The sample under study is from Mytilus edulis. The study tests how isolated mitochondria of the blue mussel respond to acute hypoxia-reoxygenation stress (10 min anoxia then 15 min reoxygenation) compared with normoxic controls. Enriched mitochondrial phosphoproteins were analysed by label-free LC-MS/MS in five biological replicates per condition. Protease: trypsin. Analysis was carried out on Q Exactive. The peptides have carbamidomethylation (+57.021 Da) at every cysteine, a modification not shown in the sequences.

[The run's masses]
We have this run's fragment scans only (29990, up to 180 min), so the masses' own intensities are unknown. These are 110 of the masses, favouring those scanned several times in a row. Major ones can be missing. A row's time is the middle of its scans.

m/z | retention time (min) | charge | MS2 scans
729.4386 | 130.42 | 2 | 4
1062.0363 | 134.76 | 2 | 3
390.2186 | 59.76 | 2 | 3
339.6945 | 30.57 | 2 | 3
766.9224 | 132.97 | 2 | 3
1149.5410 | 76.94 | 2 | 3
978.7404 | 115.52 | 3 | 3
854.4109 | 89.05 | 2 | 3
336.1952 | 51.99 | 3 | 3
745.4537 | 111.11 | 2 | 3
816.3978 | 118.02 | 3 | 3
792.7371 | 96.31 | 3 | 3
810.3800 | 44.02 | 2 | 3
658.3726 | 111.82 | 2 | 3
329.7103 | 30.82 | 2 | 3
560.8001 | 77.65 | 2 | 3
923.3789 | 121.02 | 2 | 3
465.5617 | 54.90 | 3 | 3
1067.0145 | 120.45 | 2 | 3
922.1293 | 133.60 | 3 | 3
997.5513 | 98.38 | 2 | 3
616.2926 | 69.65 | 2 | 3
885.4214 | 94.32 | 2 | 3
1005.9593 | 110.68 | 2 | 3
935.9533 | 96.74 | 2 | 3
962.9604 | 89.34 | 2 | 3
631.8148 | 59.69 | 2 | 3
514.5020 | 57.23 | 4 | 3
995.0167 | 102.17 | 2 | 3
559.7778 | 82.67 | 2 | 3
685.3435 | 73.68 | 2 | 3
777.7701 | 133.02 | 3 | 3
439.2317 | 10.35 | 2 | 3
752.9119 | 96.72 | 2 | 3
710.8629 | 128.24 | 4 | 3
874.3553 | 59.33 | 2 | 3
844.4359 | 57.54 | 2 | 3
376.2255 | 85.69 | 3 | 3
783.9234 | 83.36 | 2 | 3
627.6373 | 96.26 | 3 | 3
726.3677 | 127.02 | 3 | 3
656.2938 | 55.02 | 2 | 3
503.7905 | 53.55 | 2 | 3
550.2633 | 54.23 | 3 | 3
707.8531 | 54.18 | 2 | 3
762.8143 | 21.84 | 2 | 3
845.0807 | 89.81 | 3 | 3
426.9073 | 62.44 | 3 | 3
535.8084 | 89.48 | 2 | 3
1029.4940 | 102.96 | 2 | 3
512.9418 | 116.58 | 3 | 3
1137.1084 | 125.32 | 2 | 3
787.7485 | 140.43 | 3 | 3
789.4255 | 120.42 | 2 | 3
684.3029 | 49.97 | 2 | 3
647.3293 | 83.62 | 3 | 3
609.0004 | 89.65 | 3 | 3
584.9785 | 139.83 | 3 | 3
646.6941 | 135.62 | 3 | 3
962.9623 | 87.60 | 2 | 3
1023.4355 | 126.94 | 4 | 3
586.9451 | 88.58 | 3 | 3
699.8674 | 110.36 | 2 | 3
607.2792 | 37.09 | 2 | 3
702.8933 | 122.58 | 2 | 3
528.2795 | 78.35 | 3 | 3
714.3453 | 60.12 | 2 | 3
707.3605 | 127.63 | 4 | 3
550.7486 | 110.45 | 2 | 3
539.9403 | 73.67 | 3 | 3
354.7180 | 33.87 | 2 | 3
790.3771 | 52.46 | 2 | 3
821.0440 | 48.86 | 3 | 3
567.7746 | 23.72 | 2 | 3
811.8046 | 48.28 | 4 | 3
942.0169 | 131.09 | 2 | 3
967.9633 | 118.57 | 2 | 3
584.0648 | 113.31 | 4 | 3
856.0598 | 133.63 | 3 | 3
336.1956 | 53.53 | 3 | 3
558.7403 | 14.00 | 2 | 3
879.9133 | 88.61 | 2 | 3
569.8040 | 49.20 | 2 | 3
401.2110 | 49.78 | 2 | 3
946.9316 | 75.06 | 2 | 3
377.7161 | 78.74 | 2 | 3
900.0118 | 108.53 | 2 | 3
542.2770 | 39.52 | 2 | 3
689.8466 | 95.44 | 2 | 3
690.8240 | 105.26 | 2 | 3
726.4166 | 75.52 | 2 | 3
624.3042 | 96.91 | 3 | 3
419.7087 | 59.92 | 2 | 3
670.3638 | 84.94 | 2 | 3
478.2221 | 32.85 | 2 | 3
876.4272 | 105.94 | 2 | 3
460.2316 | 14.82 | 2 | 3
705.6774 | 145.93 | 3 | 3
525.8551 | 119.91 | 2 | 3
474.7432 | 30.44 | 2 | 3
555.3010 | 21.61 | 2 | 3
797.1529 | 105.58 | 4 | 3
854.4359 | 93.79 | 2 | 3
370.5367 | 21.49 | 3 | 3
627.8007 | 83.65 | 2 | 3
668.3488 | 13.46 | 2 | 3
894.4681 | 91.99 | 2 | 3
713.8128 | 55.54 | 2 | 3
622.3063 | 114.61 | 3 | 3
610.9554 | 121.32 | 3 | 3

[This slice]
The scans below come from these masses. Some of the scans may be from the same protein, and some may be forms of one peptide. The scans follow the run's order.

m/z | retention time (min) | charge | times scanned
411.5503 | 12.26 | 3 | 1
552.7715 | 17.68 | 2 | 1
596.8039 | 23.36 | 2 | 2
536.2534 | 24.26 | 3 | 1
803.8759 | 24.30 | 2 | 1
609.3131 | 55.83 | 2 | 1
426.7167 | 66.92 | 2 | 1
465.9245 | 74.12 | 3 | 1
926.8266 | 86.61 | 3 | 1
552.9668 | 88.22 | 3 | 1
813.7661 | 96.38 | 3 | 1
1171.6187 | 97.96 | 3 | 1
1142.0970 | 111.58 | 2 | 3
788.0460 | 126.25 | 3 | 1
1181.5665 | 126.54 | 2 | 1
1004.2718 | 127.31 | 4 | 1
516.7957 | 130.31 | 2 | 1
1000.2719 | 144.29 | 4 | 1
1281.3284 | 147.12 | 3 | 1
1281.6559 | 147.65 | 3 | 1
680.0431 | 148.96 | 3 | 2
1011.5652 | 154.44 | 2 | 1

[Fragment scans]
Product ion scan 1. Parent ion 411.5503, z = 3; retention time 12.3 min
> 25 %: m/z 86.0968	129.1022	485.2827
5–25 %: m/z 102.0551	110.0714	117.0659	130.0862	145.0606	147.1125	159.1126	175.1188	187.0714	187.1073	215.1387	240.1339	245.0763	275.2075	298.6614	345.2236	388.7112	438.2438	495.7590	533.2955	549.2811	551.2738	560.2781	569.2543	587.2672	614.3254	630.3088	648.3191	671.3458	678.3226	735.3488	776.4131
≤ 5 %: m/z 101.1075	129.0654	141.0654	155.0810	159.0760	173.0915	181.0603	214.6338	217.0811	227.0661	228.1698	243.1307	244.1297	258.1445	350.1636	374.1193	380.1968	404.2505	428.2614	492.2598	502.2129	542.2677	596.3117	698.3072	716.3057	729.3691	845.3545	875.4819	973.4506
Proposed sequence: IEDVKDEEKK
Confidence: 0.99
Protein: NAD-dependent epimerase/dehydratase domain-containing protein (MEDL_32712, A0A8S3SEA7)
Fragment ions: 147.1125 [y(1)], 275.2075 [y(2)], 404.2505 [y(3)], 533.2955 [y(4)], 648.3191 [y(5)], 776.4131 [y(6)], 388.7112 [y(6) 2+], 875.4819 [y(7)], 438.2438 [y(7) 2+], 495.7590 [y(8) 2+], 560.2781 [y(9) 2+], 243.1307 [b(2)], 129.1022 [y(1)-H2O], 130.0862 [y(1)-NH3], 258.1445 [y(4)-H2O 2+], 630.3088 [y(5)-H2O], 380.1968 [y(6)-NH3 2+], 551.2738 [y(9)-H2O 2+], 215.1387 [a(2)], 217.0811 [ED-CO internal], 227.0661 [ED-H2O internal], 228.1698 [VK internal], 244.1297 [KD internal], 245.0763 [ED internal], 374.1193 [DEE internal], 502.2129 [KDEE internal], 86.0968 [imm(L/I)], 101.1075 [imm(K)], 102.0551 [imm(E)]
Apparently also in the isolation window: SGEGM[Oxidation]GIR/2 at m/z 411.69, with 145.0606 [b(2)], 175.1188 [y(1)], 345.2236 [y(3)], 492.2598 [y(4)], 549.2811 [y(5)], 678.3226 [y(6)], 735.3488 [y(7)]

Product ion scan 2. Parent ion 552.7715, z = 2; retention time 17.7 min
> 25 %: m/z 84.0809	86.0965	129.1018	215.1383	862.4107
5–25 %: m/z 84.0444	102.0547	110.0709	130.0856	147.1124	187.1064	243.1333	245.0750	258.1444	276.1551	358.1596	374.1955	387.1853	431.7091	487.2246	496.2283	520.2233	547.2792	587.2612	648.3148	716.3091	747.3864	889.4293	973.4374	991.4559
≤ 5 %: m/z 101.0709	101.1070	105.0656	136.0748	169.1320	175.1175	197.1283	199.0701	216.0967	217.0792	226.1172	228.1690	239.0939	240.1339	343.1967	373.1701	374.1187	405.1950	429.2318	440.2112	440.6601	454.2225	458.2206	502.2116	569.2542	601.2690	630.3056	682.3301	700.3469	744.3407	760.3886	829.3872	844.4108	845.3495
Against scan 1, this peptide measures about 128.10 Da lighter. Recurring here: scan 1's b(2) and y(1). Moved by the same mass: scan 1's y(3) to 276.1551 (y(2) here), y(4) to 405.1950 (y(3) here), y(5) to 520.2233 (y(4) here), y(6) to 648.3148 (y(5) here), y(7) to 747.3864 (y(6) here).
Proposed sequence: IEDVKDEEK
Confidence: 0.90
Protein: NAD-dependent epimerase/dehydratase domain-containing protein (MEDL_32712, A0A8S3SEA7)
Fragment ions: 147.1124 [y(1)], 276.1551 [y(2)], 405.1950 [y(3)], 520.2233 [y(4)], 648.3148 [y(5)], 747.3864 [y(6)], 374.1955 [y(6) 2+], 862.4107 [y(7)], 431.7091 [y(7) 2+], 991.4559 [y(8)], 496.2283 [y(8) 2+], 243.1333 [b(2)], 358.1596 [b(3)], 700.3469 [b(6)], 829.3872 [b(7)], 129.1018 [y(1)-H2O], 130.0856 [y(1)-NH3], 258.1444 [y(2)-H2O], 387.1853 [y(3)-H2O], 502.2116 [y(4)-H2O], 630.3056 [y(5)-H2O], 844.4108 [y(7)-H2O], 973.4374 [y(8)-H2O], 487.2246 [y(8)-H2O 2+], 682.3301 [b(6)-H2O], 215.1383 [a(2)], 217.0792 [ED-CO internal], 228.1690 [VK internal], 245.0750 [ED internal], 343.1967 [DVK internal], 373.1701 [KDE internal], 374.1187 [DEE internal], 458.2206 [DVKD internal], 84.0444 [imm(E-H2O)], 84.0809 [imm(K-NH3)], 86.0965 [imm(L/I)], 101.1070 [imm(K)], 102.0547 [imm(E)]

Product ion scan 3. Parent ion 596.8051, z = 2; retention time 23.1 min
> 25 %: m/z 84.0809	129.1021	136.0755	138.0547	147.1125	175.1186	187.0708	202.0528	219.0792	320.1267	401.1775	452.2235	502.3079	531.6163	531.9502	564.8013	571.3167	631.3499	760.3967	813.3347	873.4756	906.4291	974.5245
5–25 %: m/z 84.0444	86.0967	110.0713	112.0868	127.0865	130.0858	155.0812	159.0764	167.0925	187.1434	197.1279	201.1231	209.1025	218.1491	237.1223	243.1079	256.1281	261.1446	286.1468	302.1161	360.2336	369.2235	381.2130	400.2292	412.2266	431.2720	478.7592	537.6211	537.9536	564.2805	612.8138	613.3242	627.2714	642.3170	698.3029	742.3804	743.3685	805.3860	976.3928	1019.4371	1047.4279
Proposed sequence: AM[Oxidation]TLEEAAGKR
Confidence: 0.99
Protein: NAD-dependent epimerase/dehydratase domain-containing protein (MEDL_32712, A0A8S3SEA7)
Fragment ions: 175.1186 [y(1)], 360.2336 [y(3)], 431.2720 [y(4)], 502.3079 [y(5)], 631.3499 [y(6)], 760.3967 [y(7)], 873.4756 [y(8)], 974.5245 [y(9)], 219.0792 [b(2)], 320.1267 [b(3)], 742.3804 [y(7)-H2O], 743.3685 [y(7)-NH3], 478.7592 [y(9)-H2O 2+], 155.0812 [b(2)-CH4SO], 256.1281 [b(3)-CH4SO], 302.1161 [b(3)-H2O], 564.8013 [parent-CH4SO 2+], 84.0444 [imm(E-H2O)], 84.0809 [imm(K-NH3)], 86.0967 [imm(L/I)], 112.0868 [imm(R-NH3)]

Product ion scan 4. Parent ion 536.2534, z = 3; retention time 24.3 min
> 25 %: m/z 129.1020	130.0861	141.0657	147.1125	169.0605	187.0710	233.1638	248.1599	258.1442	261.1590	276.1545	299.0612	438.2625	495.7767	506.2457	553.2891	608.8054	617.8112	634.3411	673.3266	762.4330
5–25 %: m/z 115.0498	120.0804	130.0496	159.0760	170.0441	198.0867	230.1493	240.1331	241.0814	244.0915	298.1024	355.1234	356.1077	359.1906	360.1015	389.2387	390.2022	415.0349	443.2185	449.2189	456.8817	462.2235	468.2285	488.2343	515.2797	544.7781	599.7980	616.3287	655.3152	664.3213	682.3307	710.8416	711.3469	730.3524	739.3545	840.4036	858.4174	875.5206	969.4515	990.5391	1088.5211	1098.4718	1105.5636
Proposed sequence: EGGEEDDLKKEETK
Confidence: 0.99
Protein: NAD-dependent epimerase/dehydratase domain-containing protein (MEDL_32712, A0A8S3SEA7)
Fragment ions: 147.1125 [y(1)], 248.1599 [y(2)], 506.2457 [y(4)], 634.3411 [y(5)], 762.4330 [y(6)], 875.5206 [y(7)], 438.2625 [y(7) 2+], 990.5391 [y(8)], 495.7767 [y(8) 2+], 1105.5636 [y(9)], 553.2891 [y(9) 2+], 617.8112 [y(10) 2+], 682.3307 [y(11) 2+], 710.8416 [y(12) 2+], 739.3545 [y(13) 2+], 187.0710 [b(2)], 244.0915 [b(3)], 129.1020 [y(1)-H2O], 130.0861 [y(1)-NH3], 230.1493 [y(2)-H2O], 359.1906 [y(3)-H2O], 488.2343 [y(4)-H2O], 616.3287 [y(5)-H2O], 544.7781 [y(9)-NH3 2+], 608.8054 [y(10)-H2O 2+], 673.3266 [y(11)-H2O 2+], 730.3524 [y(13)-H2O 2+], 169.0605 [b(2)-H2O], 355.1234 [b(4)-H2O], 159.0760 [a(2)], 115.0498 [GG internal], 240.1331 [KE-H2O internal], 258.1442 [KE internal], 360.1015 [EDD internal], 515.2797 [KKEE internal], 711.3469 [y(12) 2+ 13C]

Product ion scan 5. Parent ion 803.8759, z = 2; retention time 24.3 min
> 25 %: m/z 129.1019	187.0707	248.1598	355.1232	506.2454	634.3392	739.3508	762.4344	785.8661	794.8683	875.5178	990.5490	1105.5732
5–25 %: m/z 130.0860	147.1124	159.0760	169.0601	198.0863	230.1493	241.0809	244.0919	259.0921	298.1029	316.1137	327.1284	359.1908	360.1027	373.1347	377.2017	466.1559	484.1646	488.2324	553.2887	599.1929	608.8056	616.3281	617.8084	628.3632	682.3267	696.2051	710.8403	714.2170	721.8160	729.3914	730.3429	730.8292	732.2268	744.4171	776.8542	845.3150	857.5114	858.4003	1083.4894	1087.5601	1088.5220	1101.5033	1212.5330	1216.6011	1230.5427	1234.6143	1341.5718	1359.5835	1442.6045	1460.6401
The same neutral mass as scan 4, at another charge and at about the same time. Shared peaks include that scan's y(7), y(8), y(9), y(9) 2+, y(10) 2+, y(11) 2+, y(12) 2+ and y(13) 2+.
Proposed sequence: EGGEEDDLKKEETK
Confidence: 0.99
Protein: NAD-dependent epimerase/dehydratase domain-containing protein (MEDL_32712, A0A8S3SEA7)
Fragment ions: 147.1124 [y(1)], 248.1598 [y(2)], 377.2017 [y(3)], 506.2454 [y(4)], 634.3392 [y(5)], 762.4344 [y(6)], 875.5178 [y(7)], 990.5490 [y(8)], 1105.5732 [y(9)], 553.2887 [y(9) 2+], 1234.6143 [y(10)], 617.8084 [y(10) 2+], 682.3267 [y(11) 2+], 710.8403 [y(12) 2+], 739.3508 [y(13) 2+], 187.0707 [b(2)], 244.0919 [b(3)], 373.1347 [b(4)], 732.2268 [b(7)], 845.3150 [b(8)], 1101.5033 [b(10)], 1230.5427 [b(11)], 1359.5835 [b(12)], 1460.6401 [b(13)], 730.8292 [b(13) 2+], 129.1019 [y(1)-H2O], 130.0860 [y(1)-NH3], 230.1493 [y(2)-H2O], 359.1908 [y(3)-H2O], 488.2324 [y(4)-H2O], 616.3281 [y(5)-H2O], 744.4171 [y(6)-H2O], 857.5114 [y(7)-H2O], 1087.5601 [y(9)-H2O], 1216.6011 [y(10)-H2O], 608.8056 [y(10)-H2O 2+], 730.3429 [y(13)-H2O 2+], 169.0601 [b(2)-H2O], 355.1232 [b(4)-H2O], 484.1646 [b(5)-H2O], 599.1929 [b(6)-H2O], 714.2170 [b(7)-H2O], 1083.4894 [b(10)-H2O], 1212.5330 [b(11)-H2O], 1341.5718 [b(12)-H2O], 721.8160 [b(13)-H2O 2+], 159.0760 [a(2)], 794.8683 [parent-H2O 2+], 241.0809 [EE-H2O internal], 259.0921 [EE internal], 298.1029 [GEE-H2O internal], 316.1137 [GEE internal], 360.1027 [EDD internal]

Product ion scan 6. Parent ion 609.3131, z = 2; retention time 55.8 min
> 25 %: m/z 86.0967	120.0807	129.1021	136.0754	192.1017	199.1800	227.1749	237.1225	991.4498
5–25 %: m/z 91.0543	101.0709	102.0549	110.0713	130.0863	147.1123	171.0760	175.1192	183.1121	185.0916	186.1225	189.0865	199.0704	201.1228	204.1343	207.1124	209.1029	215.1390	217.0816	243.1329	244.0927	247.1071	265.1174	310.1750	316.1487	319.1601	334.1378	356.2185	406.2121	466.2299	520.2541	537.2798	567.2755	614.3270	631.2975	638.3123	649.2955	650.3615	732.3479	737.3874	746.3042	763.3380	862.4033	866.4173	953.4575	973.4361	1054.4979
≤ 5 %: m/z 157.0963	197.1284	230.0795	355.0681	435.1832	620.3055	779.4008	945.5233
Proposed sequence: LLEVNENCVK
Confidence: 0.99
Protein: SH2B adapter protein 1,SH2B adapter protein 3 (MEDL_36598, A0A8S3SY93)
Fragment ions: 147.1123 [y(1)], 406.2121 [y(3)], 520.2541 [y(4)], 649.2955 [y(5)], 763.3380 [y(6)], 862.4033 [y(7)], 991.4498 [y(8)], 227.1749 [b(2)], 356.2185 [b(3)], 129.1021 [y(1)-H2O], 130.0863 [y(1)-NH3], 316.1487 [y(5)-H2O 2+], 973.4361 [y(8)-H2O], 199.1800 [a(2)], 86.0967 [imm(L/I)], 102.0549 [imm(E)]
Apparently also in the isolation window: YTSEVATFDGK/2 at m/z 609.29, with 204.1343 [y(2)], 265.1174 [b(2)], 319.1601 [y(3)], 466.2299 [y(4)], 567.2755 [y(5)], 638.3123 [y(6)], 866.4173 [y(8)], 953.4575 [y(9)], 1054.4979 [y(10)]

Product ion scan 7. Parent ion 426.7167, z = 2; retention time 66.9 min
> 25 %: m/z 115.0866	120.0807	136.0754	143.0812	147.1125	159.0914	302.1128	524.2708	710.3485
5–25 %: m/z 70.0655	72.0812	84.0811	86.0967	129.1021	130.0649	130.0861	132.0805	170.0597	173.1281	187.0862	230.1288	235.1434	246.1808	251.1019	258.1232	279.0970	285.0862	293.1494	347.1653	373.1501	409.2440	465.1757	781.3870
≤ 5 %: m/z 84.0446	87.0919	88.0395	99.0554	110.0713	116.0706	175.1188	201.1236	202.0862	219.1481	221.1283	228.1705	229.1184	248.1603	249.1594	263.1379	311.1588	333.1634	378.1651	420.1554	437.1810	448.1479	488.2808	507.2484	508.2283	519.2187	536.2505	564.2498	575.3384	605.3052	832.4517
Proposed sequence: AAWDYVK
Confidence: 0.99
Protein: NAD-dependent epimerase/dehydratase domain-containing protein (MEDL_32712, A0A8S3SEA7)
Fragment ions: 147.1125 [y(1)], 246.1808 [y(2)], 409.2440 [y(3)], 524.2708 [y(4)], 710.3485 [y(5)], 781.3870 [y(6)], 143.0812 [b(2)], 129.1021 [y(1)-H2O], 130.0861 [y(1)-NH3], 228.1705 [y(2)-H2O], 507.2484 [y(4)-NH3], 347.1653 [y(5)-NH3 2+], 115.0866 [a(2)], 230.1288 [AW-CO internal], 235.1434 [YV-CO internal], 251.1019 [DY-CO internal], 258.1232 [AW internal], 263.1379 [YV internal], 279.0970 [DY internal], 302.1128 [WD internal], 373.1501 [AWD internal], 378.1651 [DYV internal], 465.1757 [WDY internal], 72.0812 [imm(V)], 84.0811 [imm(K-NH3)], 88.0395 [imm(D)], 136.0754 [imm(Y)], 159.0914 [imm(W)]

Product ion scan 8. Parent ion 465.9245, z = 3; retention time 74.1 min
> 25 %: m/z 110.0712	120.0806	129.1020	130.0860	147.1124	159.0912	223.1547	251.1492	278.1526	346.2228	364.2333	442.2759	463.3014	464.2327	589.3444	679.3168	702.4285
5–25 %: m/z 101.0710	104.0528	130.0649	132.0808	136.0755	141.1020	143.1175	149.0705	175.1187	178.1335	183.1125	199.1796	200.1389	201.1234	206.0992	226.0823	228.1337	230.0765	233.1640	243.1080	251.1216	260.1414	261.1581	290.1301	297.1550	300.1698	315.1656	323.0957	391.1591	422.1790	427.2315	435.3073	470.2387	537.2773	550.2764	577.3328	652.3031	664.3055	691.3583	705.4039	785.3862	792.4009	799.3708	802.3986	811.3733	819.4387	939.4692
Proposed sequence: HLIVNQNIWMK
Confidence: 0.99
Protein: NAD-dependent epimerase/dehydratase domain-containing protein (MEDL_32712, A0A8S3SEA7)
Fragment ions: 147.1124 [y(1)], 278.1526 [y(2)], 464.2327 [y(3)], 691.3583 [y(5)], 251.1492 [b(2)], 364.2333 [b(3)], 463.3014 [b(4)], 705.4039 [b(6)], 819.4387 [b(7)], 129.1020 [y(1)-H2O], 130.0860 [y(1)-NH3], 260.1414 [y(2)-H2O], 346.2228 [b(3)-H2O], 223.1547 [a(2)], 435.3073 [a(4)], 200.1389 [NI-CO internal], 228.1337 [NI internal], 243.1080 [NQ internal], 300.1698 [IW internal], 101.0710 [imm(Q)], 104.0528 [imm(M)], 110.0712 [imm(H)], 159.0912 [imm(W)]
Apparently also in the isolation window: LGDGLFLESCRK/3 at m/z 465.57, with 550.2764 [y(4)], 679.3168 [y(5)], 792.4009 [y(6)], 939.4692 [y(7)]

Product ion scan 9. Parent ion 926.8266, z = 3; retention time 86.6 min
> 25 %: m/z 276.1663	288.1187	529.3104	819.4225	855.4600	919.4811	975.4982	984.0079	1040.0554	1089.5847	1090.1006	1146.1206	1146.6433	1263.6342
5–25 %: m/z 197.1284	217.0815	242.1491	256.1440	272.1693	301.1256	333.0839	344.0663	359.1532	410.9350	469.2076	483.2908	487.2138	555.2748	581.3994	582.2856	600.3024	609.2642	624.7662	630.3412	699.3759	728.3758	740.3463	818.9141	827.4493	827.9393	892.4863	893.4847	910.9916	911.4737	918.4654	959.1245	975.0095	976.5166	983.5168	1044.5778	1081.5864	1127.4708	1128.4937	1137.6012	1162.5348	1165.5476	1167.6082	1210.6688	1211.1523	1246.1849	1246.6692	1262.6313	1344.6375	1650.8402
Proposed sequence: SEAAQLVLQQGPTGHGVFLVRPSETR via the M+1 peak
Confidence: 0.60
Other candidates: SEAAQLVLQ[Deamidated]QGPTGHGVFLVRPSETR (prob. 0.20)
Protein: SH2B adapter protein 1,SH2B adapter protein 3 (MEDL_36598, A0A8S3SY93), if the peptide is right
Fragment ions (best match): 276.1663 [y(2)], 855.4600 [y(16) 2+], 919.4811 [y(17) 2+], 983.5168 [y(18) 2+], 1040.0554 [y(19) 2+], 1089.5847 [y(20) 2+], 1146.1206 [y(21) 2+], 217.0815 [b(2)], 288.1187 [b(3)], 359.1532 [b(4)], 487.2138 [b(5)], 600.3024 [b(6)], 699.3759 [b(7)], 728.3758 [y(6)-NH3], 827.4493 [y(7)-NH3], 910.9916 [y(17)-NH3 2+], 975.0095 [y(18)-NH3 2+], 1137.6012 [y(21)-NH3 2+], 469.2076 [b(5)-H2O], 582.2856 [b(6)-H2O], 242.1491 [QL internal]

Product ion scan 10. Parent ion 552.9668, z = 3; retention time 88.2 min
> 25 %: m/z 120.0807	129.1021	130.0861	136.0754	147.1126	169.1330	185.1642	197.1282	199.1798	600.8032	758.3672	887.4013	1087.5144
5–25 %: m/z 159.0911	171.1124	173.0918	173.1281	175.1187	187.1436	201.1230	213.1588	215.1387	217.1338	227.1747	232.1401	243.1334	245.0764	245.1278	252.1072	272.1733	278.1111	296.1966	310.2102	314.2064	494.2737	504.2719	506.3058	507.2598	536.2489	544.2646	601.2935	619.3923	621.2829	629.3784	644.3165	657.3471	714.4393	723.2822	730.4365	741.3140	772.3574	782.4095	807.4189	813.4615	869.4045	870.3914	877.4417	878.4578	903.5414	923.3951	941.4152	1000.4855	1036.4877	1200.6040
Proposed sequence: FPVILSIENHCSIK
Confidence: 0.99
Protein: Phosphoinositide phospholipase C (MEDL_67255, A0A8S3VD46)
Fragment ions: 147.1126 [y(1)], 507.2598 [y(4)], 644.3165 [y(5)], 758.3672 [y(6)], 887.4013 [y(7)], 1000.4855 [y(8)], 1087.5144 [y(9)], 544.2646 [y(9) 2+], 1200.6040 [y(10)], 600.8032 [y(10) 2+], 657.3471 [y(11) 2+], 245.1278 [b(2)], 129.1021 [y(1)-H2O], 130.0861 [y(1)-NH3], 217.1338 [a(2)], 296.1966 [ILS-H2O internal], 310.2102 [PVI internal], 314.2064 [ILS internal], 120.0807 [imm(F)]

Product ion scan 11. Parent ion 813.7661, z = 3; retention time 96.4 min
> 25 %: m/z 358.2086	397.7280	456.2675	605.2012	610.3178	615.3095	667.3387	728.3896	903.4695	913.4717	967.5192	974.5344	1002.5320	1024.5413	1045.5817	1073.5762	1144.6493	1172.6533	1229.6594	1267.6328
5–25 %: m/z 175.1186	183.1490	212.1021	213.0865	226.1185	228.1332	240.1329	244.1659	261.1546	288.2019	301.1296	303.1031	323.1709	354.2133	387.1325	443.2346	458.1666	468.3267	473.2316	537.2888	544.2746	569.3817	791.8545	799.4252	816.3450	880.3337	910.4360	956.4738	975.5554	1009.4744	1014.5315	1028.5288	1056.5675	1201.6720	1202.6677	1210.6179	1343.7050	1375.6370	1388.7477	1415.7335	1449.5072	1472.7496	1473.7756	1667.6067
Proposed sequence: RVVITSSCVAVGWGPAALAADPNK
Confidence: 0.99
Protein: NAD-dependent epimerase/dehydratase domain-containing protein (MEDL_32712, A0A8S3SEA7)
Fragment ions: 261.1546 [y(2)], 358.2086 [y(3)], 473.2316 [y(4)], 544.2746 [y(5)], 615.3095 [y(6)], 728.3896 [y(7)], 799.4252 [y(8)], 967.5192 [y(10)], 1024.5413 [y(11)], 1210.6179 [y(12)], 1267.6328 [y(13)], 468.3267 [b(4)], 569.3817 [b(5)], 903.4695 [b(8)], 1002.5320 [b(9)], 1073.5762 [b(10)], 537.2888 [b(10) 2+], 1172.6533 [b(11)], 1229.6594 [b(12)], 1415.7335 [b(13)], 1472.7496 [b(14)], 443.2346 [b(8)-H2O 2+], 1056.5675 [b(10)-NH3], 974.5344 [a(9)], 1045.5817 [a(10)], 1144.6493 [a(11)], 1201.6720 [a(12)], 212.1021 [PN internal], 213.0865 [DP internal], 226.1185 [GPA internal], 228.1332 [AVG internal], 240.1329 [PAA internal], 301.1296 [GWG internal], 1202.6677 [a(12) 13C]

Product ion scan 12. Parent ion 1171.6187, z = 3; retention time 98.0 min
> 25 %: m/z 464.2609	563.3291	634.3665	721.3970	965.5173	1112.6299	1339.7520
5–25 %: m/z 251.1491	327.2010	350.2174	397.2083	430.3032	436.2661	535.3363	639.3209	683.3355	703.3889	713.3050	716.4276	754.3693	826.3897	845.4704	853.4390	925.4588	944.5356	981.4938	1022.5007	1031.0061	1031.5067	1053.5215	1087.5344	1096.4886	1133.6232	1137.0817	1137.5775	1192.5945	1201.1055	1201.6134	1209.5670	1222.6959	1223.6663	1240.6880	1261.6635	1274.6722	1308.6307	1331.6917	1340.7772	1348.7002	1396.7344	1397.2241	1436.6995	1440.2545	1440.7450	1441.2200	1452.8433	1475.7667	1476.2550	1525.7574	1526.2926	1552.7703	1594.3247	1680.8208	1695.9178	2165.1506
Proposed sequence: NVIHVASPFPAQSPKDENEIVQPAVEGTQAVLK
Confidence: 0.99
Protein: NAD-dependent epimerase/dehydratase domain-containing protein (MEDL_32712, A0A8S3SEA7)
Fragment ions: 430.3032 [y(4)], 716.4276 [y(7)], 845.4704 [y(8)], 944.5356 [y(9)], 1112.6299 [y(11)], 1240.6880 [y(12)], 1339.7520 [y(13)], 1452.8433 [y(14)], 1695.9178 [y(16)], 2165.1506 [y(20)], 1274.6722 [y(24) 2+], 1396.7344 [y(26) 2+], 1440.2545 [y(27) 2+], 1475.7667 [y(28) 2+], 327.2010 [b(3)], 464.2609 [b(4)], 563.3291 [b(5)], 634.3665 [b(6)], 721.3970 [b(7)], 965.5173 [b(9)], 1133.6232 [b(11)], 1261.6635 [b(12)], 1348.7002 [b(13)], 1031.0061 [b(19) 2+], 1087.5344 [b(20) 2+], 1137.0817 [b(21) 2+], 1201.1055 [b(22) 2+], 1222.6959 [y(12)-H2O], 1223.6663 [y(12)-NH3], 703.3889 [b(7)-H2O], 1331.6917 [b(13)-NH3], 1022.5007 [b(19)-NH3 2+], 1192.5945 [b(22)-NH3 2+], 436.2661 [a(4)], 535.3363 [a(5)], 251.1491 [IH internal], 350.2174 [VIH internal], 397.2083 [PAVE internal], 713.3050 [PKDENE internal], 1031.5067 [b(19) 2+ 13C], 1137.5775 [b(21) 2+ 13C], 1201.6134 [b(22) 2+ 13C], 1397.2241 [y(26) 2+ 13C], 1440.7450 [y(27) 2+ 13C]

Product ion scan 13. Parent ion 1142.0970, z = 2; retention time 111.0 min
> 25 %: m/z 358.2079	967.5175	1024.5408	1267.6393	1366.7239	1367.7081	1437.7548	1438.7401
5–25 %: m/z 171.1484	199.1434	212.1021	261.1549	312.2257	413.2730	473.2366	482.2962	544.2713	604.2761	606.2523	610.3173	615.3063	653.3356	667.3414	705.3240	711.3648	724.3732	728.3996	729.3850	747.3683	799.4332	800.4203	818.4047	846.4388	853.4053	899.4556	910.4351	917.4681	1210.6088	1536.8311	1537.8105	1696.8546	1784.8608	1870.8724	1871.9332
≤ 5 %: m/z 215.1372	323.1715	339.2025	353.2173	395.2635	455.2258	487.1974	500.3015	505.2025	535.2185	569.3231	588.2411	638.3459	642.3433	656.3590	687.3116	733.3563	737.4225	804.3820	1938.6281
Against scan 11, this peptide measures about 156.10 Da lighter. The peaks in common include scan 11's y(5), y(6), y(7), y(8), y(10), y(11), y(12) and y(13). Shifted by that mass: that scan's b(4) to 312.2257 (b(3) here), b(8) to 747.3683 (b(7) here), b(9) to 846.4388 (b(8) here), b(10) to 917.4681 (b(9) here).
Proposed sequence: VVITSSCVAVGWGPAALAADPNK
Confidence: 0.99
Protein: NAD-dependent epimerase/dehydratase domain-containing protein (MEDL_32712, A0A8S3SEA7)
Fragment ions: 261.1549 [y(2)], 358.2079 [y(3)], 473.2366 [y(4)], 544.2713 [y(5)], 615.3063 [y(6)], 728.3996 [y(7)], 799.4332 [y(8)], 967.5175 [y(10)], 1024.5408 [y(11)], 1210.6088 [y(12)], 1267.6393 [y(13)], 1366.7239 [y(14)], 1437.7548 [y(15)], 1536.8311 [y(16)], 1696.8546 [y(17)], 199.1434 [b(2)], 312.2257 [b(3)], 413.2730 [b(4)], 500.3015 [b(5)], 747.3683 [b(7)], 846.4388 [b(8)], 917.4681 [b(9)], 455.2258 [y(4)-H2O], 711.3648 [y(7)-NH3], 395.2635 [b(4)-H2O], 482.2962 [b(5)-H2O], 569.3231 [b(6)-H2O], 899.4556 [b(9)-H2O], 1537.8105 [b(16)-H2O], 171.1484 [a(2)], 212.1021 [PN internal], 215.1372 [IT internal], 353.2173 [PAAL internal]

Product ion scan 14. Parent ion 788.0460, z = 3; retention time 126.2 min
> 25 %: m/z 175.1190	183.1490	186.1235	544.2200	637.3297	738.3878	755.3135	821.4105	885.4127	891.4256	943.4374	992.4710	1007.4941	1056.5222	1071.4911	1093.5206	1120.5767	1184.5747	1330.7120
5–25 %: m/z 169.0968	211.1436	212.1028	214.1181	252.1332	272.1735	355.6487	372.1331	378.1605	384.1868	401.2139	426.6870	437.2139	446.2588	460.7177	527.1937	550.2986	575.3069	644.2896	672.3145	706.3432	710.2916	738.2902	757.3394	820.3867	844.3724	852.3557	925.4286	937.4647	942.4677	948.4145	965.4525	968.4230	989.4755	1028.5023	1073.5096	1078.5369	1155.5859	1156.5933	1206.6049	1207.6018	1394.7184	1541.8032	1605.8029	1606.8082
Proposed sequence: NVPTANCPNPILWM[Oxidation]TSLFDR
Confidence: 0.99
Protein: NAD-dependent epimerase/dehydratase domain-containing protein (MEDL_32712, A0A8S3SEA7)
Fragment ions: 175.1190 [y(1)], 437.2139 [y(3)], 550.2986 [y(4)], 637.3297 [y(5)], 885.4127 [y(7)], 1071.4911 [y(8)], 1184.5747 [y(9)], 1394.7184 [y(11)], 1605.8029 [y(13)], 214.1181 [b(2)], 968.4230 [b(9)], 821.4105 [y(7)-CH4SO], 1007.4941 [y(8)-CH4SO], 1120.5767 [y(9)-CH4SO], 1330.7120 [y(11)-CH4SO], 1541.8032 [y(13)-CH4SO], 186.1235 [a(2)], 372.1331 [NCP internal], 384.1868 [PTAN internal], 544.2200 [PTANC internal], 1606.8082 [y(13) 13C]

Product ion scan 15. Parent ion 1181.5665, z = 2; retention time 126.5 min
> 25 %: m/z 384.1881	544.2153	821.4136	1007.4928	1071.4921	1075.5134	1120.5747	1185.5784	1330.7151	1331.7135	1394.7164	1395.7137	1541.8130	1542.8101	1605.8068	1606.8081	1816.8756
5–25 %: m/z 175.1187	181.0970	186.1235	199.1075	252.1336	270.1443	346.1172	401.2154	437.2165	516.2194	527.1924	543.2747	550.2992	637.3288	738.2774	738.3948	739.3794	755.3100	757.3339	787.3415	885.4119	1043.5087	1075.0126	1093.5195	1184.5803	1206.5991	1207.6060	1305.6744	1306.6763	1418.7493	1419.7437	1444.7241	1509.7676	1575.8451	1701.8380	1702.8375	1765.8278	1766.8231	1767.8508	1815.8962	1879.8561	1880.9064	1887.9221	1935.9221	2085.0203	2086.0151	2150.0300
Same neutral mass as scan 14, at another charge and at about the same time. The peaks in common include that scan's y(3), y(4), y(5), y(7), y(8), y(9), y(11) and y(13).
Proposed sequence: NVPTANCPNPILWM[Oxidation]TSLFDR
Confidence: 0.99
Protein: NAD-dependent epimerase/dehydratase domain-containing protein (MEDL_32712, A0A8S3SEA7)
Fragment ions: 175.1187 [y(1)], 437.2165 [y(3)], 550.2992 [y(4)], 637.3288 [y(5)], 885.4119 [y(7)], 1071.4921 [y(8)], 1184.5803 [y(9)], 1394.7164 [y(11)], 1605.8068 [y(13)], 1765.8278 [y(14)], 1879.8561 [y(15)], 1075.0126 [y(18) 2+], 757.3339 [b(7)], 821.4136 [y(7)-CH4SO], 1007.4928 [y(8)-CH4SO], 1120.5747 [y(9)-CH4SO], 1330.7151 [y(11)-CH4SO], 1541.8130 [y(13)-CH4SO], 1701.8380 [y(14)-CH4SO], 2085.0203 [y(18)-CH4SO], 186.1235 [a(2)], 252.1336 [PTA-H2O internal], 270.1443 [PTA internal], 346.1172 [ANC internal], 384.1881 [PTAN internal], 544.2153 [PTANC internal], 1185.5784 [y(9) 13C], 1331.7135 [y(11)-CH4SO 13C], 1395.7137 [y(11) 13C], 1542.8101 [y(13)-CH4SO 13C], 1606.8081 [y(13) 13C], 1702.8375 [y(14)-CH4SO 13C], 1766.8231 [y(14) 13C], 2086.0151 [y(18)-CH4SO 13C]

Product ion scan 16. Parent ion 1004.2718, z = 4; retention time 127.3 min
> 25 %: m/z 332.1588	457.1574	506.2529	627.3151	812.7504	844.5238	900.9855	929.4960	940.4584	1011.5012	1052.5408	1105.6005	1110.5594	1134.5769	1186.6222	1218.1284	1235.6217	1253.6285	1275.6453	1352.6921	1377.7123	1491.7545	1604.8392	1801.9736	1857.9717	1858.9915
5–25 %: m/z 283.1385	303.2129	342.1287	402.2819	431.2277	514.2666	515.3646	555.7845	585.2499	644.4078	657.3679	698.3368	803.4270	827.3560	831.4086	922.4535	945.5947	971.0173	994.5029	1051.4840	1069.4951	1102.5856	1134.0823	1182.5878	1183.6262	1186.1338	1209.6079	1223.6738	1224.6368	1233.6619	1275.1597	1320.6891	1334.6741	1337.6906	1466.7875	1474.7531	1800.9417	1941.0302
Proposed sequence: ELPDEDKIELAVINPAYVM[Oxidation]GPVINGSQCTSLEIVKR
Confidence: 0.99
Protein: NAD-dependent epimerase/dehydratase domain-containing protein (MEDL_32712, A0A8S3SEA7)
Fragment ions: 303.2129 [y(2)], 402.2819 [y(3)], 515.3646 [y(4)], 644.4078 [y(5)], 844.5238 [y(7)], 1105.6005 [y(9)], 1233.6619 [y(10)], 1320.6891 [y(11)], 1377.7123 [y(12)], 1491.7545 [y(13)], 1604.8392 [y(14)], 1800.9417 [y(16)], 900.9855 [y(16) 2+], 1857.9717 [y(17)], 929.4960 [y(17) 2+], 1052.5408 [y(19) 2+], 1134.0823 [y(20) 2+], 1218.1284 [y(22) 2+], 940.4584 [b(8)], 1069.4951 [b(9)], 1182.5878 [b(10)], 1253.6285 [b(11)], 627.3151 [b(11) 2+], 1352.6921 [b(12)], 1941.0302 [y(18)-CH4SO], 994.5029 [y(18)-NH3 2+], 1209.6079 [y(22)-NH3 2+], 922.4535 [b(8)-H2O], 1051.4840 [b(9)-H2O], 1235.6217 [b(11)-H2O], 1334.6741 [b(12)-H2O], 283.1385 [NPA internal], 332.1588 [PAY internal], 342.1287 [PDE internal], 431.2277 [PAYV internal], 457.1574 [PDED internal], 585.2499 [PDEDK internal], 698.3368 [PDEDKI internal], 1134.5769 [y(20) 2+ 13C]

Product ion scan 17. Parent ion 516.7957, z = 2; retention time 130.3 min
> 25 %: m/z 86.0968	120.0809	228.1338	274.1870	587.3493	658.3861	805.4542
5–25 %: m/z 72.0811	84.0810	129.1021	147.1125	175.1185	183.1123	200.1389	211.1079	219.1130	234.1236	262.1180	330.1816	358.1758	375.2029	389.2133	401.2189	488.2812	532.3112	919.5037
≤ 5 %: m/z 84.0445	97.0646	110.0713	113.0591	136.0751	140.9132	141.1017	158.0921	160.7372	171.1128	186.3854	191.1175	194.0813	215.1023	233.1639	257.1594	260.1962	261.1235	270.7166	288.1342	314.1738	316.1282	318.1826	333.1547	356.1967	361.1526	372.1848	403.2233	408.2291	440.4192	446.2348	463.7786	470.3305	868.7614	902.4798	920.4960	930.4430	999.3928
Proposed sequence: LNFAVVDVR
Confidence: 0.99
Protein: NAD-dependent epimerase/dehydratase domain-containing protein (MEDL_32712, A0A8S3SEA7)
Fragment ions: 175.1185 [y(1)], 274.1870 [y(2)], 389.2133 [y(3)], 488.2812 [y(4)], 587.3493 [y(5)], 658.3861 [y(6)], 805.4542 [y(7)], 919.5037 [y(8)], 228.1338 [b(2)], 375.2029 [b(3)], 446.2348 [b(4)], 158.0921 [y(1)-NH3], 257.1594 [y(2)-NH3], 372.1848 [y(3)-NH3], 211.1079 [b(2)-NH3], 358.1758 [b(3)-NH3], 200.1389 [a(2)], 171.1128 [AV internal], 191.1175 [FA-CO internal], 215.1023 [VD internal], 219.1130 [FA internal], 234.1236 [NF-CO internal], 262.1180 [NF internal], 318.1826 [FAV internal], 333.1547 [NFA internal], 72.0811 [imm(V)], 86.0968 [imm(L/I)], 120.0809 [imm(F)]

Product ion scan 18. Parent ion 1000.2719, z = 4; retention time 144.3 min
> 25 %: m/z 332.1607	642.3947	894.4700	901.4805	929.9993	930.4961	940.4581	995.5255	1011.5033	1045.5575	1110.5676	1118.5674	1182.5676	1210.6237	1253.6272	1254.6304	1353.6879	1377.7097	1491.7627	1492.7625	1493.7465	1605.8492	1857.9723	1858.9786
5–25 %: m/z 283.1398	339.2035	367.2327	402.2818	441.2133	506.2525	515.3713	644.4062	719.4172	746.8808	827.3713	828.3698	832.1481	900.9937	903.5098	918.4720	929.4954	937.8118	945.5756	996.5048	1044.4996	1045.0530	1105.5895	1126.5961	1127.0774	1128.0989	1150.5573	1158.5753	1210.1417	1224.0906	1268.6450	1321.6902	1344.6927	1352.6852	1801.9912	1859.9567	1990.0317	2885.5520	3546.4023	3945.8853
Relative to scan 16, this peptide measures about 16.00 Da lighter. Recurring here: scan 16's y(4), y(5), y(9), y(12), y(13), y(16) 2+, y(17) and y(17) 2+. Shifted by that mass, divided by the ion's charge: scan 16's y(22) 2+ to 1210.1417.
Proposed sequence: ELPDEDKIELAVINPAYVMGPVINGSQCTSLEIVKR
Confidence: 0.90
Protein: NAD-dependent epimerase/dehydratase domain-containing protein (MEDL_32712, A0A8S3SEA7)
Fragment ions: 402.2818 [y(3)], 515.3713 [y(4)], 644.4062 [y(5)], 945.5756 [y(8)], 1105.5895 [y(9)], 1377.7097 [y(12)], 1491.7627 [y(13)], 900.9937 [y(16) 2+], 1857.9723 [y(17)], 929.4954 [y(17) 2+], 1210.1417 [y(22) 2+], 827.3713 [b(7)], 940.4581 [b(8)], 1182.5676 [b(10)], 1253.6272 [b(11)], 1352.6852 [b(12)], 996.5048 [b(18)-H2O 2+], 283.1398 [NPA internal], 332.1607 [PAY internal], 367.2327 [GPVI internal], 828.3698 [b(7) 13C], 1254.6304 [b(11) 13C], 1492.7625 [y(13) 13C], 1858.9786 [y(17) 13C]

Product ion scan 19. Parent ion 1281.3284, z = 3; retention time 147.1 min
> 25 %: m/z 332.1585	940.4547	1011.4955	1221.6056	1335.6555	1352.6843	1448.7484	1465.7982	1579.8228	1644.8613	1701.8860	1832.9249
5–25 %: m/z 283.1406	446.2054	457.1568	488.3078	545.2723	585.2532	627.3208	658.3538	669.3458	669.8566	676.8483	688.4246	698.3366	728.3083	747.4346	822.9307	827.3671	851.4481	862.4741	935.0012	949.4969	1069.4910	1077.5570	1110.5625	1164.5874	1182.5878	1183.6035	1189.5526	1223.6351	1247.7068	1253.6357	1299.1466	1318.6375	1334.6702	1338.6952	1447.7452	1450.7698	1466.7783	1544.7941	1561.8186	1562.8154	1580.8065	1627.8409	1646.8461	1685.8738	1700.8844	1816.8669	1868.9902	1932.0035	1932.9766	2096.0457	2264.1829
Compared with scan 18, the neutral mass is about 156.10 Da lighter. Recurring here: scan 18's b(7), b(8), b(10), b(11) and b(12). Shifted by that mass, divided by the ion's charge: that scan's y(5) to 488.3078 (y(4) here), y(9) to 949.4969 (y(8) here), y(12) to 1221.6056 (y(11) here), y(13) to 1335.6555 (y(12) here), y(16) 2+ to 822.9307 (y(15) 2+ here).
Proposed sequence: ELPDEDKIELAVINPAYVMGPVINGSQCTSLEIVK
Confidence: 0.99
Protein: NAD-dependent epimerase/dehydratase domain-containing protein (MEDL_32712, A0A8S3SEA7)
Fragment ions: 488.3078 [y(4)], 688.4246 [y(6)], 949.4969 [y(8)], 1077.5570 [y(9)], 1164.5874 [y(10)], 1221.6056 [y(11)], 1335.6555 [y(12)], 1448.7484 [y(13)], 1644.8613 [y(15)], 822.9307 [y(15) 2+], 1701.8860 [y(16)], 851.4481 [y(16) 2+], 1832.9249 [y(17)], 1932.0035 [y(18)], 827.3671 [b(7)], 940.4547 [b(8)], 1069.4910 [b(9)], 1182.5878 [b(10)], 1253.6357 [b(11)], 627.3208 [b(11) 2+], 1352.6843 [b(12)], 676.8483 [b(12) 2+], 1465.7982 [b(13)], 1579.8228 [b(14)], 1318.6375 [y(12)-NH3], 1627.8409 [y(15)-NH3], 1685.8738 [y(31)-NH3 2+], 1334.6702 [b(12)-H2O], 1447.7452 [b(13)-H2O], 1561.8186 [b(14)-H2O], 1562.8154 [b(14)-NH3], 283.1406 [NPA internal], 332.1585 [PAY internal], 446.2054 [NPAY internal], 457.1568 [PDED internal], 585.2532 [PDEDK internal], 698.3366 [PDEDKI internal]

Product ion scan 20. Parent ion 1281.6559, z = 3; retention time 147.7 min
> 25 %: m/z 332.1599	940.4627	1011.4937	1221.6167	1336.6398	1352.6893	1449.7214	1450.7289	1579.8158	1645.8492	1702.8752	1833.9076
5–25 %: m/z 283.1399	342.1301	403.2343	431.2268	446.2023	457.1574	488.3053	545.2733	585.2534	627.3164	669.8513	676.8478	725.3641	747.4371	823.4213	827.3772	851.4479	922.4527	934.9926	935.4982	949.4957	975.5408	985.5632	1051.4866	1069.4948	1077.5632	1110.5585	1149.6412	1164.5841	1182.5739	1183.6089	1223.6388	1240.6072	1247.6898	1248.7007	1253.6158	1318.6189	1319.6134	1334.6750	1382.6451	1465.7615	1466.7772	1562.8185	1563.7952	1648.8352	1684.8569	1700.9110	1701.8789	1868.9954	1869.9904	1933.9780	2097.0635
Against scan 19, the neutral mass is about 0.98 Da heavier. Recurring here: that scan's b(12), b(12) 2+, b(14), y(4), y(8), y(9), y(10) and y(11). Moved by the same mass, divided by the ion's charge: that scan's y(12) to 1336.6398, y(13) to 1449.7214, y(15) to 1645.8492, y(15) 2+ to 823.4213, y(16) to 1702.8752.
Proposed sequence: ELPDEDKIELAVINPAYVMGPVIN[Deamidated]GSQCTSLEIVK
Confidence: 0.99
Protein: NAD-dependent epimerase/dehydratase domain-containing protein (MEDL_32712, A0A8S3SEA7)
Fragment ions: 488.3053 [y(4)], 949.4957 [y(8)], 1077.5632 [y(9)], 1164.5841 [y(10)], 1221.6167 [y(11)], 1336.6398 [y(12)], 1449.7214 [y(13)], 725.3641 [y(13) 2+], 1645.8492 [y(15)], 823.4213 [y(15) 2+], 1702.8752 [y(16)], 1833.9076 [y(17)], 827.3772 [b(7)], 940.4627 [b(8)], 1069.4948 [b(9)], 1182.5739 [b(10)], 1253.6158 [b(11)], 627.3164 [b(11) 2+], 1352.6893 [b(12)], 676.8478 [b(12) 2+], 1465.7615 [b(13)], 1579.8158 [b(14)], 1318.6189 [y(12)-H2O], 1319.6134 [y(12)-NH3], 1684.8569 [y(16)-H2O], 922.4527 [b(8)-H2O], 1051.4866 [b(9)-H2O], 1334.6750 [b(12)-H2O], 1562.8185 [b(14)-NH3], 283.1399 [NPA internal], 332.1599 [PAY internal], 342.1301 [PDE internal], 431.2268 [PAYV internal], 446.2023 [NPAY internal], 457.1574 [PDED internal], 585.2534 [PDEDK internal], 1450.7289 [y(13) 13C], 1466.7772 [b(13) 13C]

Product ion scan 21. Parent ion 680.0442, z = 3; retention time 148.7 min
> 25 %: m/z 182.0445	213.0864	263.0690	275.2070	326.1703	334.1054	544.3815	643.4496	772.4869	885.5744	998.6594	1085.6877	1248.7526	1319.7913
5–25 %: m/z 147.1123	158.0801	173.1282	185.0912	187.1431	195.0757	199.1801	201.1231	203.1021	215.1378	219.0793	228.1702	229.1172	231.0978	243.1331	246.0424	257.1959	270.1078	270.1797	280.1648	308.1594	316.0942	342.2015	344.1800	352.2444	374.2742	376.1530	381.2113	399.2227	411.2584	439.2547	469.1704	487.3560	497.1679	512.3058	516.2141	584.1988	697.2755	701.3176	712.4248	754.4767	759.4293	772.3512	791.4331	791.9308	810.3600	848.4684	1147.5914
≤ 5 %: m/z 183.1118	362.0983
Proposed sequence: ETLIDM[Oxidation]AYSLIEVGLVKK
Confidence: 0.99
Protein: NAD-dependent epimerase/dehydratase domain-containing protein (MEDL_32712, A0A8S3SEA7)
Fragment ions: 147.1123 [y(1)], 275.2070 [y(2)], 374.2742 [y(3)], 487.3560 [y(4)], 544.3815 [y(5)], 643.4496 [y(6)], 772.4869 [y(7)], 885.5744 [y(8)], 998.6594 [y(9)], 1085.6877 [y(10)], 1248.7526 [y(11)], 1319.7913 [y(12)], 791.4331 [y(14) 2+], 231.0978 [b(2)], 344.1800 [b(3)], 257.1959 [y(2)-H2O], 754.4767 [y(7)-H2O], 759.4293 [y(14)-CH4SO 2+], 213.0864 [b(2)-H2O], 326.1703 [b(3)-H2O], 439.2547 [b(4)-H2O], 701.3176 [b(6)-H2O], 772.3512 [b(7)-H2O], 203.1021 [a(2)], 173.1282 [SL-CO internal], 183.1118 [SL-H2O internal], 187.1431 [TL-CO internal], 201.1231 [SL internal], 215.1378 [TL internal], 219.0793 [M[Oxidation]A internal], 228.1702 [VK internal], 229.1172 [ID internal], 243.1331 [IE internal], 263.0690 [DM[Oxidation] internal], 270.1797 [VGL internal], 334.1054 [DM[Oxidation]A internal], 342.2015 [LID internal], 376.1530 [IDM[Oxidation] internal], 399.2227 [IEVG internal], 469.1704 [M[Oxidation]AYS internal], 497.1679 [DM[Oxidation]AY internal], 791.9308 [y(14) 2+ 13C]

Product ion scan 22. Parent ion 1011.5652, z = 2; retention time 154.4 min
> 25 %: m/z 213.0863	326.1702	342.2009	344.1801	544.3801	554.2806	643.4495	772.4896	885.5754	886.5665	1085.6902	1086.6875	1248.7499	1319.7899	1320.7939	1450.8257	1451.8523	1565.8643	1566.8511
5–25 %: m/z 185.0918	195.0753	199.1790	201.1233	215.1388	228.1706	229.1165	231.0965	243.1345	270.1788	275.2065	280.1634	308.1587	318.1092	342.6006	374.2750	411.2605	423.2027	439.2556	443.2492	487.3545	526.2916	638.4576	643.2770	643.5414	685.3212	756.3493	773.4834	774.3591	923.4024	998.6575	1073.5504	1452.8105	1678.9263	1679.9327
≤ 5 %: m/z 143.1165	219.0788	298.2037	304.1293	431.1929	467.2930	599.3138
Relative to scan 21, this peptide measures about 15.99 Da lighter. Recurring here: scan 21's y(5), y(6), y(7), y(8), y(9), y(10), y(11) and y(12).
Proposed sequence: ETLIDMAYSLIEVGLVKK
Confidence: 0.99
Protein: NAD-dependent epimerase/dehydratase domain-containing protein (MEDL_32712, A0A8S3SEA7)
Fragment ions: 275.2065 [y(2)], 374.2750 [y(3)], 487.3545 [y(4)], 544.3801 [y(5)], 643.4495 [y(6)], 772.4896 [y(7)], 885.5754 [y(8)], 998.6575 [y(9)], 1085.6902 [y(10)], 1248.7499 [y(11)], 1319.7899 [y(12)], 1450.8257 [y(13)], 1565.8643 [y(14)], 1678.9263 [y(15)], 231.0965 [b(2)], 344.1801 [b(3)], 774.3591 [b(7)], 213.0863 [b(2)-H2O], 326.1702 [b(3)-H2O], 439.2556 [b(4)-H2O], 554.2806 [b(5)-H2O], 685.3212 [b(6)-H2O], 756.3493 [b(7)-H2O], 201.1233 [SL internal], 215.1388 [TL internal], 228.1706 [VK internal], 229.1165 [ID internal], 243.1345 [IE internal], 270.1788 [VGL internal], 318.1092 [DMA internal], 342.2009 [LID internal], 431.1929 [IDMA internal], 443.2492 [TLID internal], 1086.6875 [y(10) 13C], 1320.7939 [y(12) 13C]

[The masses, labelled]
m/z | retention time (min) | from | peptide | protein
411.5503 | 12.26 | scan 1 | IEDVKDEEKK | NAD-dependent epimerase/dehydratase domain-containing protein (A0A8S3SEA7)
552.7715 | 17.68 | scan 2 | IEDVKDEEK | NAD-dependent epimerase/dehydratase domain-containing protein (A0A8S3SEA7)
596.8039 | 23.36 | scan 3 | AM[Oxidation]TLEEAAGKR | NAD-dependent epimerase/dehydratase domain-containing protein (A0A8S3SEA7)
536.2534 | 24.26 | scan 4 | EGGEEDDLKKEETK | NAD-dependent epimerase/dehydratase domain-containing protein (A0A8S3SEA7)
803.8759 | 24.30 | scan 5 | EGGEEDDLKKEETK | NAD-dependent epimerase/dehydratase domain-containing protein (A0A8S3SEA7)
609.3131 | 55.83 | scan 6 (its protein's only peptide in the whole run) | LLEVNENCVK | SH2B adapter protein 1,SH2B adapter protein 3 (A0A8S3SY93) (rests on one peptide)
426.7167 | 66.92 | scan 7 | AAWDYVK | NAD-dependent epimerase/dehydratase domain-containing protein (A0A8S3SEA7)
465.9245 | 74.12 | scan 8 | HLIVNQNIWMK | NAD-dependent epimerase/dehydratase domain-containing protein (A0A8S3SEA7)
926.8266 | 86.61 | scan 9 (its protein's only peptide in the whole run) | SEAAQLVLQQGPTGHGVFLVRPSETR via the M+1 peak (uncertain) | SH2B adapter protein 1,SH2B adapter protein 3 (A0A8S3SY93), if the peptide is right (rests on one peptide)
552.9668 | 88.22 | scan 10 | FPVILSIENHCSIK | Phosphoinositide phospholipase C (A0A8S3VD46)
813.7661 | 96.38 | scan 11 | RVVITSSCVAVGWGPAALAADPNK | NAD-dependent epimerase/dehydratase domain-containing protein (A0A8S3SEA7)
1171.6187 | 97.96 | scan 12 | NVIHVASPFPAQSPKDENEIVQPAVEGTQAVLK | NAD-dependent epimerase/dehydratase domain-containing protein (A0A8S3SEA7)
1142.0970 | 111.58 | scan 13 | VVITSSCVAVGWGPAALAADPNK | NAD-dependent epimerase/dehydratase domain-containing protein (A0A8S3SEA7)
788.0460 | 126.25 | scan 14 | NVPTANCPNPILWM[Oxidation]TSLFDR | NAD-dependent epimerase/dehydratase domain-containing protein (A0A8S3SEA7)
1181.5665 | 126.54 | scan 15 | NVPTANCPNPILWM[Oxidation]TSLFDR | NAD-dependent epimerase/dehydratase domain-containing protein (A0A8S3SEA7)
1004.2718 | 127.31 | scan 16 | ELPDEDKIELAVINPAYVM[Oxidation]GPVINGSQCTSLEIVKR | NAD-dependent epimerase/dehydratase domain-containing protein (A0A8S3SEA7)
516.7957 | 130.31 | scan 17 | LNFAVVDVR | NAD-dependent epimerase/dehydratase domain-containing protein (A0A8S3SEA7)
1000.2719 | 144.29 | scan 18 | ELPDEDKIELAVINPAYVMGPVINGSQCTSLEIVKR | NAD-dependent epimerase/dehydratase domain-containing protein (A0A8S3SEA7)
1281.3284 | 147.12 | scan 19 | ELPDEDKIELAVINPAYVMGPVINGSQCTSLEIVK | NAD-dependent epimerase/dehydratase domain-containing protein (A0A8S3SEA7)
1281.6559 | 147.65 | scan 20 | ELPDEDKIELAVINPAYVMGPVIN[Deamidated]GSQCTSLEIVK | NAD-dependent epimerase/dehydratase domain-containing protein (A0A8S3SEA7)
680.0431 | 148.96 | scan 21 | ETLIDM[Oxidation]AYSLIEVGLVKK | NAD-dependent epimerase/dehydratase domain-containing protein (A0A8S3SEA7)
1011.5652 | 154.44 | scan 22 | ETLIDMAYSLIEVGLVKK | NAD-dependent epimerase/dehydratase domain-containing protein (A0A8S3SEA7)

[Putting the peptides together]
- Scans 1, 2, 3, 4, 5, 7, 8, 11, 12, 13, 14, 15, 16, 17, 18, 19, 20, 21 and 22: 14 peptides of NAD-dependent epimerase/dehydratase domain-containing protein (MEDL_32712, A0A8S3SEA7). These scans cover residues 83-115, 125-148, 174-216, 228-236, 245-266, 282-301, 334-351, 391-404 and 409-418 of its 450 residues.